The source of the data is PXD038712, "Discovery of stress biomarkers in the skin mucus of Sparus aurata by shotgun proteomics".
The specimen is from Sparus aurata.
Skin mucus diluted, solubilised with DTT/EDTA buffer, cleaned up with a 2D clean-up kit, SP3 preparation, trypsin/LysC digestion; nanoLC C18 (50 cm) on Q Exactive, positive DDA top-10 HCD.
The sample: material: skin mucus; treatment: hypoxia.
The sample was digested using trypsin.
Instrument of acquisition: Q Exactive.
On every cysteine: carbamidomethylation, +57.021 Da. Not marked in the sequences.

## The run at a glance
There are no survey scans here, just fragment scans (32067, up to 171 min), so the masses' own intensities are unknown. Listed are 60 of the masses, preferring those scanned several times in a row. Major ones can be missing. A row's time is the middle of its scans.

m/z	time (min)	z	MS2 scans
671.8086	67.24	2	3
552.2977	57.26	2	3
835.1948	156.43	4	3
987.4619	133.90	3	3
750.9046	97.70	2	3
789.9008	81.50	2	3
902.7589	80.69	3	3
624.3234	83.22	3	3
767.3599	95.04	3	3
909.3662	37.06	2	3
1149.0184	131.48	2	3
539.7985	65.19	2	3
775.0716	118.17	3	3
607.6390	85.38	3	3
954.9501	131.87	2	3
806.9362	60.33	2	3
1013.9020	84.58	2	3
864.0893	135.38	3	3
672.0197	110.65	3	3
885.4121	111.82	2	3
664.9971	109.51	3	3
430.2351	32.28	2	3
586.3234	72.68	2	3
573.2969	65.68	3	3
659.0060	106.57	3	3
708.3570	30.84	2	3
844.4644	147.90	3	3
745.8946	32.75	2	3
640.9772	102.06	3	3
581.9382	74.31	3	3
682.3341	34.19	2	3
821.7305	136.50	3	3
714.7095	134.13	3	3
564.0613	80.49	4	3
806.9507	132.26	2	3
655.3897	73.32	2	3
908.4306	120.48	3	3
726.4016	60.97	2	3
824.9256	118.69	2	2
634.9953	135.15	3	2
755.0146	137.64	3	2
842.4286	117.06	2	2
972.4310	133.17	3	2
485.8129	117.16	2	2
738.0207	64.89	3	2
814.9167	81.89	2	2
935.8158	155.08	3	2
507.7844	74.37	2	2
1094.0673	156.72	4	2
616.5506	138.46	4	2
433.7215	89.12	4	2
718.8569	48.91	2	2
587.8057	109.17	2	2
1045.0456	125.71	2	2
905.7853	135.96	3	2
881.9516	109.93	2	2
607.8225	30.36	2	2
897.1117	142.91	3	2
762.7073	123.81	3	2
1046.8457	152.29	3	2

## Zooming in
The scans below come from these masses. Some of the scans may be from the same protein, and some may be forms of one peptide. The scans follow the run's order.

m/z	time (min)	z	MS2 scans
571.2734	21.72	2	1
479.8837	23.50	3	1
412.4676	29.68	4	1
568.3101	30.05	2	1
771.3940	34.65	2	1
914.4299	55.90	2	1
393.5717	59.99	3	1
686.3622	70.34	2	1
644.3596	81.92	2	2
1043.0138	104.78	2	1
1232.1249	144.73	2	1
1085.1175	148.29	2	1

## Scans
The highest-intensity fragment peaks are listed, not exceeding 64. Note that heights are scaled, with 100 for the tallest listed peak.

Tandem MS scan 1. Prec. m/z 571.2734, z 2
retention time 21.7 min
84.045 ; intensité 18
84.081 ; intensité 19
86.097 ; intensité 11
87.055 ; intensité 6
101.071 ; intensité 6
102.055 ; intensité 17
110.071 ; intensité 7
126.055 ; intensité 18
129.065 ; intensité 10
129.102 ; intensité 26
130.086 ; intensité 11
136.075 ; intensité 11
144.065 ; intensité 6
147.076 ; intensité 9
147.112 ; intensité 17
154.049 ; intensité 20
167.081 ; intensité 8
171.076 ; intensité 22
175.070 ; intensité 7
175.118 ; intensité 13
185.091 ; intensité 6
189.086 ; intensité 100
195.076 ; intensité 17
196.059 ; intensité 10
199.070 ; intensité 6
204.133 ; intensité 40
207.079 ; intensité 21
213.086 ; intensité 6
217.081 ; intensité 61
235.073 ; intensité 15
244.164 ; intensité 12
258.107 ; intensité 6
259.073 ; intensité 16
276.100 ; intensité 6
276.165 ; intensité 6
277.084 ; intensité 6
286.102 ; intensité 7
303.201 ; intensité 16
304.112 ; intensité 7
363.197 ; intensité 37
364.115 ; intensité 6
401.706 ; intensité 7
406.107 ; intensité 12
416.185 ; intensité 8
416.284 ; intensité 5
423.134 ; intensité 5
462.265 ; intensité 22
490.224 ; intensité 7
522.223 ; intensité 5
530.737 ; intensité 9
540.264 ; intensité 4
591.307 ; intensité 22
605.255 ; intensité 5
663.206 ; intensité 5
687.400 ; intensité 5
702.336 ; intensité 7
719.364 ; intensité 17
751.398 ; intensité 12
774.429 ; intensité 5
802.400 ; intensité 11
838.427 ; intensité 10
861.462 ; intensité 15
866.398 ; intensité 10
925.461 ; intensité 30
Peaks accounted for: 189.086 -> a2, 217.081 -> b2, 204.133 -> y2, 925.461 -> y9, 129.102 -> y1-H2O, 84.081 -> K-NH3 immonium, 84.045 -> E-H2O immonium, 102.055 -> E immonium, 147.112 -> y1, 303.201 -> y3, 861.462 -> y9-CH4SO, 751.398 -> y7, 130.086 -> y1-NH3, 86.097 -> L/I immonium, 838.427 -> y8, 304.112 -> b3, 286.102 -> b3-H2O, 199.070 -> b2-H2O, 774.429 -> y8-CH4SO, 687.400 -> y7-CH4SO, 416.284 -> y4
Leading candidate: SESSSM(+15.99)TLVGK [very high, 99%]

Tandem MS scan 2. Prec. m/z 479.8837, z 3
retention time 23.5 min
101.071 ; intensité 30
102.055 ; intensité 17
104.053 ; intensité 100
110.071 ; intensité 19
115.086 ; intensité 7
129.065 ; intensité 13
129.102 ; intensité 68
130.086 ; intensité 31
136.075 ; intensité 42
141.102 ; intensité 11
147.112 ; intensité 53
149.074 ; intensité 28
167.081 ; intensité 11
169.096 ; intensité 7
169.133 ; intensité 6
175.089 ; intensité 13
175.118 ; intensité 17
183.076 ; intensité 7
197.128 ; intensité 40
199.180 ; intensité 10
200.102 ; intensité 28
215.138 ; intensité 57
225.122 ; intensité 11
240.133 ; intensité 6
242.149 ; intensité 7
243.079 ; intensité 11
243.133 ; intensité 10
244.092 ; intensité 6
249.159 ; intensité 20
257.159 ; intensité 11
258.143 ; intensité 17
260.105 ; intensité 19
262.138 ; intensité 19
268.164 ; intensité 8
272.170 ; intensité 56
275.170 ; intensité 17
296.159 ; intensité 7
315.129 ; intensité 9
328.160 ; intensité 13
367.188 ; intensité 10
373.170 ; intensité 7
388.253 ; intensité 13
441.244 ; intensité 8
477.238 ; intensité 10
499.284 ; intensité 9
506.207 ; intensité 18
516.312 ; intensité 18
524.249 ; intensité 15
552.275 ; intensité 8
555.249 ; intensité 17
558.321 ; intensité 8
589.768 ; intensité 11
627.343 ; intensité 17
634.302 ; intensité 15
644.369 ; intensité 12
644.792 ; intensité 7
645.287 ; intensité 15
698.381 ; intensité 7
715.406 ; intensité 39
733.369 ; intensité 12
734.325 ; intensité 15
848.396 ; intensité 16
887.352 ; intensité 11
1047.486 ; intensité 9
Peaks accounted for: 104.053 -> M immonium, 129.102 -> y1-H2O, 147.112 -> y1, 130.086 -> y1-NH3, 101.071 -> Q immonium, 262.138 -> y2, 260.105 -> b2, 506.207 -> y4, 102.055 -> E immonium, 848.396 -> y7, 645.287 -> y11-NH3^2+, 634.302 -> y5, 524.249 -> y9^2+, 733.369 -> y6, 589.768 -> y10^2+, 243.079 -> b2-NH3, 367.188 -> y6^2+, 315.129 -> internal AQD, 1047.486 -> y9, 373.170 -> y3-H2O, 644.792 -> y11-H2O^2+
Leading candidate: MQMAQDVKDEDK [very high, 99%]

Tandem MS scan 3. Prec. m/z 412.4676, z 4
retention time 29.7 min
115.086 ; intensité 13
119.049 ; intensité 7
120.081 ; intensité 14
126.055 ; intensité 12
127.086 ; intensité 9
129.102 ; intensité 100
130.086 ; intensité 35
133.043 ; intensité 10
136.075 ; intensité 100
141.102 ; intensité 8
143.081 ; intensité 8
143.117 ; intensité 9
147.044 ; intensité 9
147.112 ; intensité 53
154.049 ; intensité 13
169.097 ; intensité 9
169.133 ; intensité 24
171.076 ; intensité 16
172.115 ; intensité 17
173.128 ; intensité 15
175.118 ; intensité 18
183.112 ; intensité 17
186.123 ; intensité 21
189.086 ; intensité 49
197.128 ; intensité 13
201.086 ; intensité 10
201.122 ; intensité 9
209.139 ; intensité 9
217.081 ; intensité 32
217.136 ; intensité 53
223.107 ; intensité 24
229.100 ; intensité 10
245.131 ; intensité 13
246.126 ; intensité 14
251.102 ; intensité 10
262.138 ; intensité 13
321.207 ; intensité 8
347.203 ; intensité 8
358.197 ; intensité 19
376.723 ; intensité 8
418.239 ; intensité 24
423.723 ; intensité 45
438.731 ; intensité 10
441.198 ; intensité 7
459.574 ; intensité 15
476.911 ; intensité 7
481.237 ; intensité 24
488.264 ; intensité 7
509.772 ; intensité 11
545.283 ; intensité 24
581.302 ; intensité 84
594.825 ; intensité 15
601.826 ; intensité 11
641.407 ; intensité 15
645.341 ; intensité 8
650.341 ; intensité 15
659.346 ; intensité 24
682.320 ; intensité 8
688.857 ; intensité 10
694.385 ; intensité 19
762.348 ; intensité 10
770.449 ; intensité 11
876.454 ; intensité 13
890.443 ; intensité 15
Peaks accounted for: 129.102 -> y1-H2O, 147.112 -> y1, 130.086 -> y1-NH3, 659.346 -> y11^2+, 358.197 -> y3-NH3, 183.112 -> b2-H2O, 890.443 -> y7, 173.128 -> a2, 594.825 -> y10^2+, 650.341 -> y11-H2O^2+, 262.138 -> y2, 509.772 -> y8^2+, 762.348 -> y6, 201.122 -> b2, 441.198 -> b4-H2O
Leading candidate: ISEEAVKKEEELDK [very high, 99%]

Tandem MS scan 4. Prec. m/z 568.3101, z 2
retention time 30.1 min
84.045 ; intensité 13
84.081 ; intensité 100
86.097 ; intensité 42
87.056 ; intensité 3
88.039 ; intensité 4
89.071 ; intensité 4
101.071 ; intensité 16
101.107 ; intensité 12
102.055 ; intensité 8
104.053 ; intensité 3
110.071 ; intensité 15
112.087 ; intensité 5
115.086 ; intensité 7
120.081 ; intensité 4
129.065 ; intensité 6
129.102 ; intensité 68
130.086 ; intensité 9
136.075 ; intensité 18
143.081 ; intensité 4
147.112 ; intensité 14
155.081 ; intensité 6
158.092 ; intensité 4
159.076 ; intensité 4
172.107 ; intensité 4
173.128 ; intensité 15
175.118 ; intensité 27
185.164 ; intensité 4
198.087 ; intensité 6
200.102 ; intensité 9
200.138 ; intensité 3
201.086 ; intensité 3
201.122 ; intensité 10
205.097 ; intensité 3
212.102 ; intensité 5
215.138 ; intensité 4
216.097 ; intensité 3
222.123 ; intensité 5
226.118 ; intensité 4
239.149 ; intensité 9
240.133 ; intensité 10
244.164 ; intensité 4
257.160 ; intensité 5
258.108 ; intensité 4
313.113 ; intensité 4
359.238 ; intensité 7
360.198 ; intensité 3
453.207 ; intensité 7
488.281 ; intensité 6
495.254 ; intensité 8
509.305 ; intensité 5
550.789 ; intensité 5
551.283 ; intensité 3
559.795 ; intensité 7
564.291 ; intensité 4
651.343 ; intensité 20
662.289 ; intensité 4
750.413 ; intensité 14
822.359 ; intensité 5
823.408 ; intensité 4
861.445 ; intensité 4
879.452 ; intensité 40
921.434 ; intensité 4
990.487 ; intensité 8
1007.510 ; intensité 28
Peaks accounted for: 84.081 -> K-NH3 immonium, 86.097 -> L/I immonium, 879.452 -> y7, 1007.510 -> y8, 175.118 -> y1, 651.343 -> y5, 136.075 -> Y immonium, 101.071 -> Q immonium, 750.413 -> y6, 84.045 -> E-H2O immonium, 101.107 -> a1, 240.133 -> b2-NH3, 239.149 -> b2-H2O, 990.487 -> y8-NH3, 102.055 -> E immonium, 495.254 -> y8-H2O^2+, 359.238 -> y3, 559.795 -> prec-NH3^2+, 488.281 -> y4, 257.160 -> b2, 112.087 -> R-NH3 immonium, 158.092 -> y1-NH3, 861.445 -> y7-H2O
Leading candidate: KQEVYELAR [very high, 99%]

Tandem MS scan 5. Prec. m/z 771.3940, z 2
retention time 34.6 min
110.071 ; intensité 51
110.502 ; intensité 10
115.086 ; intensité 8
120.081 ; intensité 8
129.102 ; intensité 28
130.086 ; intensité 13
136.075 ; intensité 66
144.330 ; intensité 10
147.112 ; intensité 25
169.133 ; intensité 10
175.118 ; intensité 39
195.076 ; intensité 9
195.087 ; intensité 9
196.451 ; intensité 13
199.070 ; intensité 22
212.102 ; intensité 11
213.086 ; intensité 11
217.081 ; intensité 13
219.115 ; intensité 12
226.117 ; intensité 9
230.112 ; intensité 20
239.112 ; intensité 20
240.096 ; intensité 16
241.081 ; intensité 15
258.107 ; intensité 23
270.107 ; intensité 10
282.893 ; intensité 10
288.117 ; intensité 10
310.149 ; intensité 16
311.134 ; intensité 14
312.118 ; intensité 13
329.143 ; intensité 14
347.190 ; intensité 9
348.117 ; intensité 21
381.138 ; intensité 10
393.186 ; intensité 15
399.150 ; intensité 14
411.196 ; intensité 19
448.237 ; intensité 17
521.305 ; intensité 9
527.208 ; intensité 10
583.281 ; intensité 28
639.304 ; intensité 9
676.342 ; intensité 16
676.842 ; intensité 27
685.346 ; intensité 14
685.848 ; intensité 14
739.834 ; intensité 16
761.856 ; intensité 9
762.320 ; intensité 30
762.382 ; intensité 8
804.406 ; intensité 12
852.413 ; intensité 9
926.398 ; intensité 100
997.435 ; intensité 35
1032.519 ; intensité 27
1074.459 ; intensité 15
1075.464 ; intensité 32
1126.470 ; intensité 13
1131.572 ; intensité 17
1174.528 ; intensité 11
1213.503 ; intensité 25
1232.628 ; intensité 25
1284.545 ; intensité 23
Peaks accounted for: 110.071 -> H immonium, 129.102 -> y1-H2O, 1032.519 -> y9, 147.112 -> y1, 1232.628 -> y11, 411.196 -> b4, 1131.572 -> y10, 448.237 -> y4, 676.342 -> y12-H2O^2+, 310.149 -> b3, 393.186 -> b4-H2O, 685.848 -> y12^2+ 13C, 685.346 -> y12^2+, 130.086 -> y1-NH3, 804.406 -> y7, 347.190 -> y3, 852.413 -> b8, 639.304 -> b6, 762.382 -> prec-H2O^2+
Leading candidate: ATHTVEVNIETAEK [very high, 99%]
Likely interfering peptide: QEASEAPMDSSYAR (2+), giving 175.118 -> y1, 258.107 -> b2, 329.143 -> b3, 583.281 -> y5, 926.398 -> y8, 997.435 -> y9, 1126.470 -> y10, 1213.503 -> y11, 1284.545 -> y12

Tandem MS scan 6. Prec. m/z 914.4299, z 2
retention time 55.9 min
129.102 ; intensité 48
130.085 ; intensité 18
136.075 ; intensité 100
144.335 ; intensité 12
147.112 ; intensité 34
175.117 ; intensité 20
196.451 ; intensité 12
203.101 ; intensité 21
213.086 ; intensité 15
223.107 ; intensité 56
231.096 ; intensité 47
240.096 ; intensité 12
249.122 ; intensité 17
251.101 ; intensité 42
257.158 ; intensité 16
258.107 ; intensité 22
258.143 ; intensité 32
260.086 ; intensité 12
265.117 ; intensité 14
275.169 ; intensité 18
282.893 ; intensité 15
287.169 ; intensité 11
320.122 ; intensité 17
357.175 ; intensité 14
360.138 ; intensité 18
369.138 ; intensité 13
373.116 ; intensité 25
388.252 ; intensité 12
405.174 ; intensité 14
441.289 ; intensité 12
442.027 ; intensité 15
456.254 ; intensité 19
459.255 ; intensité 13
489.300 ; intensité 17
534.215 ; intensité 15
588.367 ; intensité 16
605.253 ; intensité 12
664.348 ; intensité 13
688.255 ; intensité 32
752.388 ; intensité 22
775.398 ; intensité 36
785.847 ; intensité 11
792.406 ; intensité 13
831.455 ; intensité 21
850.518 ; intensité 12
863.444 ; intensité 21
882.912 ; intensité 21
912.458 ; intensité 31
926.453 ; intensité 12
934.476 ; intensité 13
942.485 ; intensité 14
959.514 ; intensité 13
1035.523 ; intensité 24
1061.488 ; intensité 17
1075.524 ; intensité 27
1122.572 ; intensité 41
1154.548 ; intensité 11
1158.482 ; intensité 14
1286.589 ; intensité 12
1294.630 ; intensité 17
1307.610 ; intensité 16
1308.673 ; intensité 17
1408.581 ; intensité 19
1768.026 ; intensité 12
Peaks accounted for: 136.075 -> Y immonium, 129.102 -> y1-H2O, 231.096 -> b2, 1122.572 -> y9, 147.112 -> y1, 258.143 -> y2-NH3, 688.255 -> b6-H2O, 203.101 -> a2, 831.455 -> y7, 275.169 -> y2, 360.138 -> b3, 130.085 -> y1-NH3, 489.300 -> y4, 1308.673 -> y11, 588.367 -> y5, 257.158 -> y2-H2O, 213.086 -> b2-H2O, 942.485 -> y8-NH3, 959.514 -> y8, 388.252 -> y3
Leading candidate: TEECSVYQNEVTIQK [high, 90%]

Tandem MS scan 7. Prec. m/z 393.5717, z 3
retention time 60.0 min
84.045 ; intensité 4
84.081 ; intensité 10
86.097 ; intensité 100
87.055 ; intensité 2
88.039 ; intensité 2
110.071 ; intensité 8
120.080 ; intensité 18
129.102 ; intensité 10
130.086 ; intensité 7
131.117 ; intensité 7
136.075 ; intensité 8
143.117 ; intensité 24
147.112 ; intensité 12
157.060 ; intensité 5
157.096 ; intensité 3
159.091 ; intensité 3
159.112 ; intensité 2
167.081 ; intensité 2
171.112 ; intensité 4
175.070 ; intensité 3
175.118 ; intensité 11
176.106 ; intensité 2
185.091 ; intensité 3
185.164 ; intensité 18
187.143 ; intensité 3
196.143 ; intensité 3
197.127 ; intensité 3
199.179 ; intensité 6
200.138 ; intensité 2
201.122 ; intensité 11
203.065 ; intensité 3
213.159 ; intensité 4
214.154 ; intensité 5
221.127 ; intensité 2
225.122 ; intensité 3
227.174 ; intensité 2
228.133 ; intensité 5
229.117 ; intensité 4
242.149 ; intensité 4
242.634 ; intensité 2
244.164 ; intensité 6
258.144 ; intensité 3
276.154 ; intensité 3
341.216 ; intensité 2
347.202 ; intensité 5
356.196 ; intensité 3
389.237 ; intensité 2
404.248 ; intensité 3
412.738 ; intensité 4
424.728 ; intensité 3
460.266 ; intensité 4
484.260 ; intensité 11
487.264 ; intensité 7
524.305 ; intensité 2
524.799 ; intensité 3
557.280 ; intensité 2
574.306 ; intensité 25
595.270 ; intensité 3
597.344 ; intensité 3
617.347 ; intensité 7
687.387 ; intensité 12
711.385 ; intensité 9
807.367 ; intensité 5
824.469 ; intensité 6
Peaks accounted for: 86.097 -> L/I immonium, 175.118 -> y1, 484.260 -> y4, 711.385 -> y6, 110.071 -> H immonium, 824.469 -> y7, 347.202 -> y3, 214.154 -> a2, 242.149 -> b2, 412.738 -> y7^2+, 84.045 -> Q-NH3 immonium, 597.344 -> y5, 524.799 -> y9-NH3^2+, 356.196 -> y6^2+, 225.122 -> b2-NH3, 242.634 -> y4^2+, 524.305 -> y9-H2O^2+, 341.216 -> internal ILN, 87.055 -> N immonium
Leading candidate: IQILNIHTAR [very high, 99%]

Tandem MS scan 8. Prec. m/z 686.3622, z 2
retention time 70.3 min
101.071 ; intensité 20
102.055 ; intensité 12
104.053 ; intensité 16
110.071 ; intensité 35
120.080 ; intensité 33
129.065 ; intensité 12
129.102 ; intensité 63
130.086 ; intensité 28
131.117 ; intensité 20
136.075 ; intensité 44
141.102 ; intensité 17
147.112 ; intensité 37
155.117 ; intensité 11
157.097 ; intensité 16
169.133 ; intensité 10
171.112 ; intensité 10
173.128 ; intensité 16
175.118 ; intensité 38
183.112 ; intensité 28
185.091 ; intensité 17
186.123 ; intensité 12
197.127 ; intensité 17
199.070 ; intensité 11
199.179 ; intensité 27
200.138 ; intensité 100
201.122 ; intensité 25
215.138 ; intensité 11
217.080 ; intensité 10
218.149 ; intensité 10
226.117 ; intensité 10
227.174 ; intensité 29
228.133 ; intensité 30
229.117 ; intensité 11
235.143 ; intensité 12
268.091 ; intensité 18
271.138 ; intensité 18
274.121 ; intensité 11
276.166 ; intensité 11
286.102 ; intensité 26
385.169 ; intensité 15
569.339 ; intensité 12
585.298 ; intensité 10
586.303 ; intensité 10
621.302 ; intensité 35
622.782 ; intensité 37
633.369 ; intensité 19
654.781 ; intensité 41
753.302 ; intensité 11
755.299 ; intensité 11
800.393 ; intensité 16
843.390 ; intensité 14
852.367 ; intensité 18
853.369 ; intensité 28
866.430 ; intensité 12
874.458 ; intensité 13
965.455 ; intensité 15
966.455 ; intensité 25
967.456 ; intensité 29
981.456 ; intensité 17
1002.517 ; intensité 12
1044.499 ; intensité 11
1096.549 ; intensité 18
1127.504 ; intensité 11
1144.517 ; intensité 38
Peaks accounted for: 129.102 -> a2, 175.118 -> y1, 101.071 -> Q immonium, 271.138 -> b3, 157.097 -> b2, 874.458 -> y8, 1002.517 -> y9, 102.055 -> E immonium
Leading candidate: GVNVQGLSAEEIR [high, 90%]

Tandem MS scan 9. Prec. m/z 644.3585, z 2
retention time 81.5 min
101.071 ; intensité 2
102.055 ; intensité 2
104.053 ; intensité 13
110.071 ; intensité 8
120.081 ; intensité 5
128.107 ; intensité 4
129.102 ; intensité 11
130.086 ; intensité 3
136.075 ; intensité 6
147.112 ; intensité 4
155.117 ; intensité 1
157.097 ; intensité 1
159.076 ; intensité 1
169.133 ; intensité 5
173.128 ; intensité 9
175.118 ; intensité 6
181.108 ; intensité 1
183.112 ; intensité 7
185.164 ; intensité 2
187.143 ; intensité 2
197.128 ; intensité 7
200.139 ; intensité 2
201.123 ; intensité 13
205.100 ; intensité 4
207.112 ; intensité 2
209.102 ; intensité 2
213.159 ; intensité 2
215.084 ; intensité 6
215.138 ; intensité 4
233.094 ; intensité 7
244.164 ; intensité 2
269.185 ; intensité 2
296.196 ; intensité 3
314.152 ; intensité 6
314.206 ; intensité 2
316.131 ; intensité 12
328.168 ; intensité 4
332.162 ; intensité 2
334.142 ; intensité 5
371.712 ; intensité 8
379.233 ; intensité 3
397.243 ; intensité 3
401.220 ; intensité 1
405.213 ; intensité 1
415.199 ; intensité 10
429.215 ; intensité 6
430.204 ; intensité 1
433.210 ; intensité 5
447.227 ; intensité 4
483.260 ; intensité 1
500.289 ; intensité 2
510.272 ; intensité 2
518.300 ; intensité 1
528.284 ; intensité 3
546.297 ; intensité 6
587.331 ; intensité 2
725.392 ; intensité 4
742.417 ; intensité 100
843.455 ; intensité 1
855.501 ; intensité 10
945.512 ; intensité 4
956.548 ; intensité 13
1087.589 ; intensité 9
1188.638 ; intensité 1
Peaks accounted for: 742.417 -> b7, 104.053 -> M immonium, 956.548 -> y9, 201.123 -> b2, 316.131 -> internal TMT-H2O, 855.501 -> y8, 415.199 -> b4-H2O, 173.128 -> a2, 1087.589 -> y10, 371.712 -> y7^2+, 233.094 -> internal TM, 197.128 -> internal PV, 183.112 -> b2-H2O, 175.118 -> y1, 546.297 -> b5, 314.152 -> b3-H2O, 215.084 -> internal TM-H2O, 429.215 -> y4-H2O, 433.210 -> b4, 334.142 -> internal TMT, 169.133 -> internal PV-CO, 447.227 -> y4, 215.138 -> internal TL, 725.392 -> y7-NH3, 205.100 -> internal TM-CO, 296.196 -> internal PVV, 528.284 -> b5-H2O, 187.143 -> internal TL-CO, 332.162 -> b3, 518.300 -> a5, 159.076 -> internal SA, 405.213 -> a4, 430.204 -> y4-NH3, 1188.638 -> y11
Leading candidate: VTMTLPVVNSAR [very high, 99%]

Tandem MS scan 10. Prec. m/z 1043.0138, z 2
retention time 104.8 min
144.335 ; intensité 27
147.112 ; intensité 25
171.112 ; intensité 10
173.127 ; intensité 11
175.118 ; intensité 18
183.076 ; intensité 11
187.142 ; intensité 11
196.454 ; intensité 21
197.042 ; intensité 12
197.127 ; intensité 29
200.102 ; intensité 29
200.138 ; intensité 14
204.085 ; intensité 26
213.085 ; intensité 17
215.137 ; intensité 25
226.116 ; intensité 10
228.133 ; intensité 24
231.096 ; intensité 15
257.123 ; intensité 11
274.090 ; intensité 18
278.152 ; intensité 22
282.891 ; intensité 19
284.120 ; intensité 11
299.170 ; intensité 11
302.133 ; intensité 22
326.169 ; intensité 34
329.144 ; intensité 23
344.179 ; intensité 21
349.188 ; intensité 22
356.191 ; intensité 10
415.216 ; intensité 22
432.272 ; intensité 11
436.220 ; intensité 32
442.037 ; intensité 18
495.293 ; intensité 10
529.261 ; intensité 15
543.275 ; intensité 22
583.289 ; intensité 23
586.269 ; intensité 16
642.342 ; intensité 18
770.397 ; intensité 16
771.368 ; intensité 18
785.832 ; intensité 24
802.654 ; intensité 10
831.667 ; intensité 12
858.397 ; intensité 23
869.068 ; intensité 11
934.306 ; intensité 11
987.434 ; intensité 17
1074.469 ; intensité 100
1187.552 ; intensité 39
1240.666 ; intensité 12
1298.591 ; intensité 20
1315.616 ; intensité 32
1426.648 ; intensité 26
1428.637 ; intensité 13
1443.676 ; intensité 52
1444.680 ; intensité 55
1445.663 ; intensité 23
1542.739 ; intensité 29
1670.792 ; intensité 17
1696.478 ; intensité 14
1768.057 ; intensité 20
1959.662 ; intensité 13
Peaks accounted for: 1074.469 -> y10, 1444.680 -> y13 13C, 1443.676 -> y13, 1187.552 -> y11, 326.169 -> b3-H2O, 1315.616 -> y12, 436.220 -> y4, 200.102 -> internal AQ, 1542.739 -> y14, 197.127 -> b2-H2O, 1426.648 -> y13-NH3, 147.112 -> y1, 215.137 -> b2, 228.133 -> internal QV, 858.397 -> y8, 329.144 -> internal EAQ, 583.289 -> y5, 278.152 -> y2, 415.216 -> b4, 543.275 -> b5, 349.188 -> y3, 302.133 -> internal TEA, 344.179 -> b3, 1298.591 -> y12-NH3, 771.368 -> y7, 642.342 -> b6, 213.085 -> internal TE-H2O, 987.434 -> y9, 1670.792 -> y15, 770.397 -> b7, 231.096 -> internal TE, 200.138 -> internal QV-CO, 284.120 -> internal TEA-H2O, 187.142 -> a2, 299.170 -> internal AQV, 257.123 -> internal QQ, 356.191 -> internal QVQ
Leading candidate: LTEAQVQQISESSTFSAMK [very high, 99%]

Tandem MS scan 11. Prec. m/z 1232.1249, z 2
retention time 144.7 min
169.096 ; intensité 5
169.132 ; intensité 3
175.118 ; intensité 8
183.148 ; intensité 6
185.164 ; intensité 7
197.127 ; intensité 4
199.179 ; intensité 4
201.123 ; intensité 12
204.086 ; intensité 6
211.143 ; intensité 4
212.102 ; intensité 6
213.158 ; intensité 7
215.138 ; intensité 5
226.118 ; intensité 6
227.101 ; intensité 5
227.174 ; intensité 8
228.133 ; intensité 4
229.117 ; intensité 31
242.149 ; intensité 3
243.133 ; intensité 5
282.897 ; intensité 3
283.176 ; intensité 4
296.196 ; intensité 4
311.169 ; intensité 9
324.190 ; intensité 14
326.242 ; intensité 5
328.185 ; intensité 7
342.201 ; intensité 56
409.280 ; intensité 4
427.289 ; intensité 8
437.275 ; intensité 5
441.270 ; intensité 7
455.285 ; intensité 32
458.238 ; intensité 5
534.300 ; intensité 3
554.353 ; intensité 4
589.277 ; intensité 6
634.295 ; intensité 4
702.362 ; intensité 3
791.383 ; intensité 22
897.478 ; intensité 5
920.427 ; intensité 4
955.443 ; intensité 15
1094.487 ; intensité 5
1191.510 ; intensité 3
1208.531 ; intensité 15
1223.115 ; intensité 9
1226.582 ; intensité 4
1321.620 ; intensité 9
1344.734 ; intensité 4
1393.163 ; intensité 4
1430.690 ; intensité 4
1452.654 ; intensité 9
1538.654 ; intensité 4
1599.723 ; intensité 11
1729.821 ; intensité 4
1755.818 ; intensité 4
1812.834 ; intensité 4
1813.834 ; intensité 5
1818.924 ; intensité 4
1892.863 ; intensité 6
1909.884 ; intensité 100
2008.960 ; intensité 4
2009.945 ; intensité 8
Peaks accounted for: 1909.884 -> y17, 342.201 -> b3, 455.285 -> b4, 229.117 -> b2, 791.383 -> y6, 1208.531 -> y10, 955.443 -> y17^2+, 324.190 -> b3-H2O, 201.123 -> a2, 1599.723 -> y13, 1452.654 -> y12, 1223.115 -> prec-H2O^2+, 311.169 -> internal VPGG, 1321.620 -> y11, 427.289 -> a4, 227.174 -> internal LL, 175.118 -> y1, 185.164 -> internal VL-CO, 213.158 -> internal VL, 1892.863 -> y17-NH3, 212.102 -> internal PGG, 589.277 -> internal PGGVFM, 437.275 -> b4-H2O, 1094.487 -> y9, 1813.834 -> y16 13C, 227.101 -> internal EP, 458.238 -> internal PGGVF, 326.242 -> internal VLL, 197.127 -> internal VP, 554.353 -> b5, 228.133 -> internal IN, 2008.960 -> y18, 920.427 -> y7, 199.179 -> internal LL-CO, 1812.834 -> y16, 1755.818 -> y15, 534.300 -> y4, 1191.510 -> y10-NH3, 169.132 -> internal VP-CO
Leading candidate: EVLLVPGGVFMINSSEPCPYVR [very high, 99%]

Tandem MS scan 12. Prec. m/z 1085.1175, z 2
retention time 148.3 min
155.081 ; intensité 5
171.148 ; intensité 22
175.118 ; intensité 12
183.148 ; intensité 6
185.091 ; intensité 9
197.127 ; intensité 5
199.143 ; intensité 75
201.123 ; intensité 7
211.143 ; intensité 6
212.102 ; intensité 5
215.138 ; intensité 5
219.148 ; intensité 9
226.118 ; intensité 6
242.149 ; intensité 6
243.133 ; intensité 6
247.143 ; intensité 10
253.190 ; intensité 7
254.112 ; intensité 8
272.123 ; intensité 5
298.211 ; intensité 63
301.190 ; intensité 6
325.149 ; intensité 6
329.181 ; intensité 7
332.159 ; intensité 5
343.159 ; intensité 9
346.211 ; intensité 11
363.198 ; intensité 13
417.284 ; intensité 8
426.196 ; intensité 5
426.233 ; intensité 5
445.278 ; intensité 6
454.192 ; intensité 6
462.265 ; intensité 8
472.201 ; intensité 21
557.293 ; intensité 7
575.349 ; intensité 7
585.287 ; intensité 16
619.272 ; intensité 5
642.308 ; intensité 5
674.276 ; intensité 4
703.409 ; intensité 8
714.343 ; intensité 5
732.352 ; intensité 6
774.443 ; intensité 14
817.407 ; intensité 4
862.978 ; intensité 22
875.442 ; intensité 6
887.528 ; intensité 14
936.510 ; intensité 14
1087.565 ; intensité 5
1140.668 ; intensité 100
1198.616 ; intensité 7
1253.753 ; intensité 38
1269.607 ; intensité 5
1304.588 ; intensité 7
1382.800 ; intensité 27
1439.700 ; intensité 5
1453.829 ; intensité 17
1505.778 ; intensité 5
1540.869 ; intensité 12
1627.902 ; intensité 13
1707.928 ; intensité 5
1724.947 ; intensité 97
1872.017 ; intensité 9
Peaks accounted for: 1140.668 -> y11, 1724.947 -> y17, 199.143 -> b2, 298.211 -> b3, 1253.753 -> y12, 1382.800 -> y13, 862.978 -> y17^2+, 171.148 -> a2, 472.201 -> internal PSSAE, 1453.829 -> y14, 585.287 -> internal PSSAEL, 936.510 -> y18^2+, 774.443 -> y7, 887.528 -> y8, 363.198 -> y3, 1627.902 -> y16, 1540.869 -> y15, 175.118 -> y1, 346.211 -> internal VVF, 247.143 -> internal VF, 219.148 -> internal VF-CO, 185.091 -> internal PS, 343.159 -> internal PSSA, 1872.017 -> y18, 462.265 -> y4, 703.409 -> y6, 254.112 -> internal PSS-H2O, 417.284 -> a4, 201.123 -> internal VT, 575.349 -> y5, 243.133 -> internal EL, 445.278 -> b4, 242.149 -> internal QL, 1707.928 -> y17-NH3, 197.127 -> internal PV, 272.123 -> internal PSS, 332.159 -> internal FPS, 215.138 -> internal EL-CO, 155.081 -> internal GP
Leading candidate: VVVFPSSAELGPVLAQLVTSR [very high, 99%]

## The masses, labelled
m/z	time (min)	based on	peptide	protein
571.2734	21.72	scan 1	SESSSM(+15.99)TLVGK	NSF
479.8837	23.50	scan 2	MQMAQDVKDEDK	sult6b1
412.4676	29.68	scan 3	ISEEAVKKEEELDK	ppm1bb
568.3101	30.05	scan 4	KQEVYELAR	AADAT
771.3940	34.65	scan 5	ATHTVEVNIETAEK	NSF
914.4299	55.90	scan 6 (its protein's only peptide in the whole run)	TEECSVYQNEVTIQK	Si:ch211-220f16.2 (A0A671XRT6) (rests on one peptide)
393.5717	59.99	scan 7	IQILNIHTAR	NSF
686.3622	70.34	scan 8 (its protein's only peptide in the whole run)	GVNVQGLSAEEIR	NAV3 (rests on one peptide)
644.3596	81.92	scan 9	VTMTLPVVNSAR	PGLS
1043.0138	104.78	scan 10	LTEAQVQQISESSTFSAMK	sult6b1
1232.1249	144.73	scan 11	EVLLVPGGVFMINSSEPCPYVR	AADAT
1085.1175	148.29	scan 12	VVVFPSSAELGPVLAQLVTSR	PGLS

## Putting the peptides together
- Scans 1, 5 and 7: 3 peptides of Vesicle-fusing ATPase (NSF, A0A671XHF0). These scans cover residues 181-191, 397-406 and 452-465 of its 745 residues.
- Scans 2 and 10: 2 peptides of Sulfotransferase (sult6b1, A0A671W982). These scans cover residues 14-25 and 224-242 of its 300 residues.
- Scans 4 and 11: 2 peptides of Kynurenine/alpha-aminoadipate aminotransferase, mitochondrial (AADAT, A0A671W4D8). These scans cover residues 213-221 and 391-412 of its 438 residues.
- Scans 9 and 12: 2 peptides of 6-phosphogluconolactonase (PGLS, A0A671XR35). These scans cover residues 6-26 and 178-189 of its 253 residues.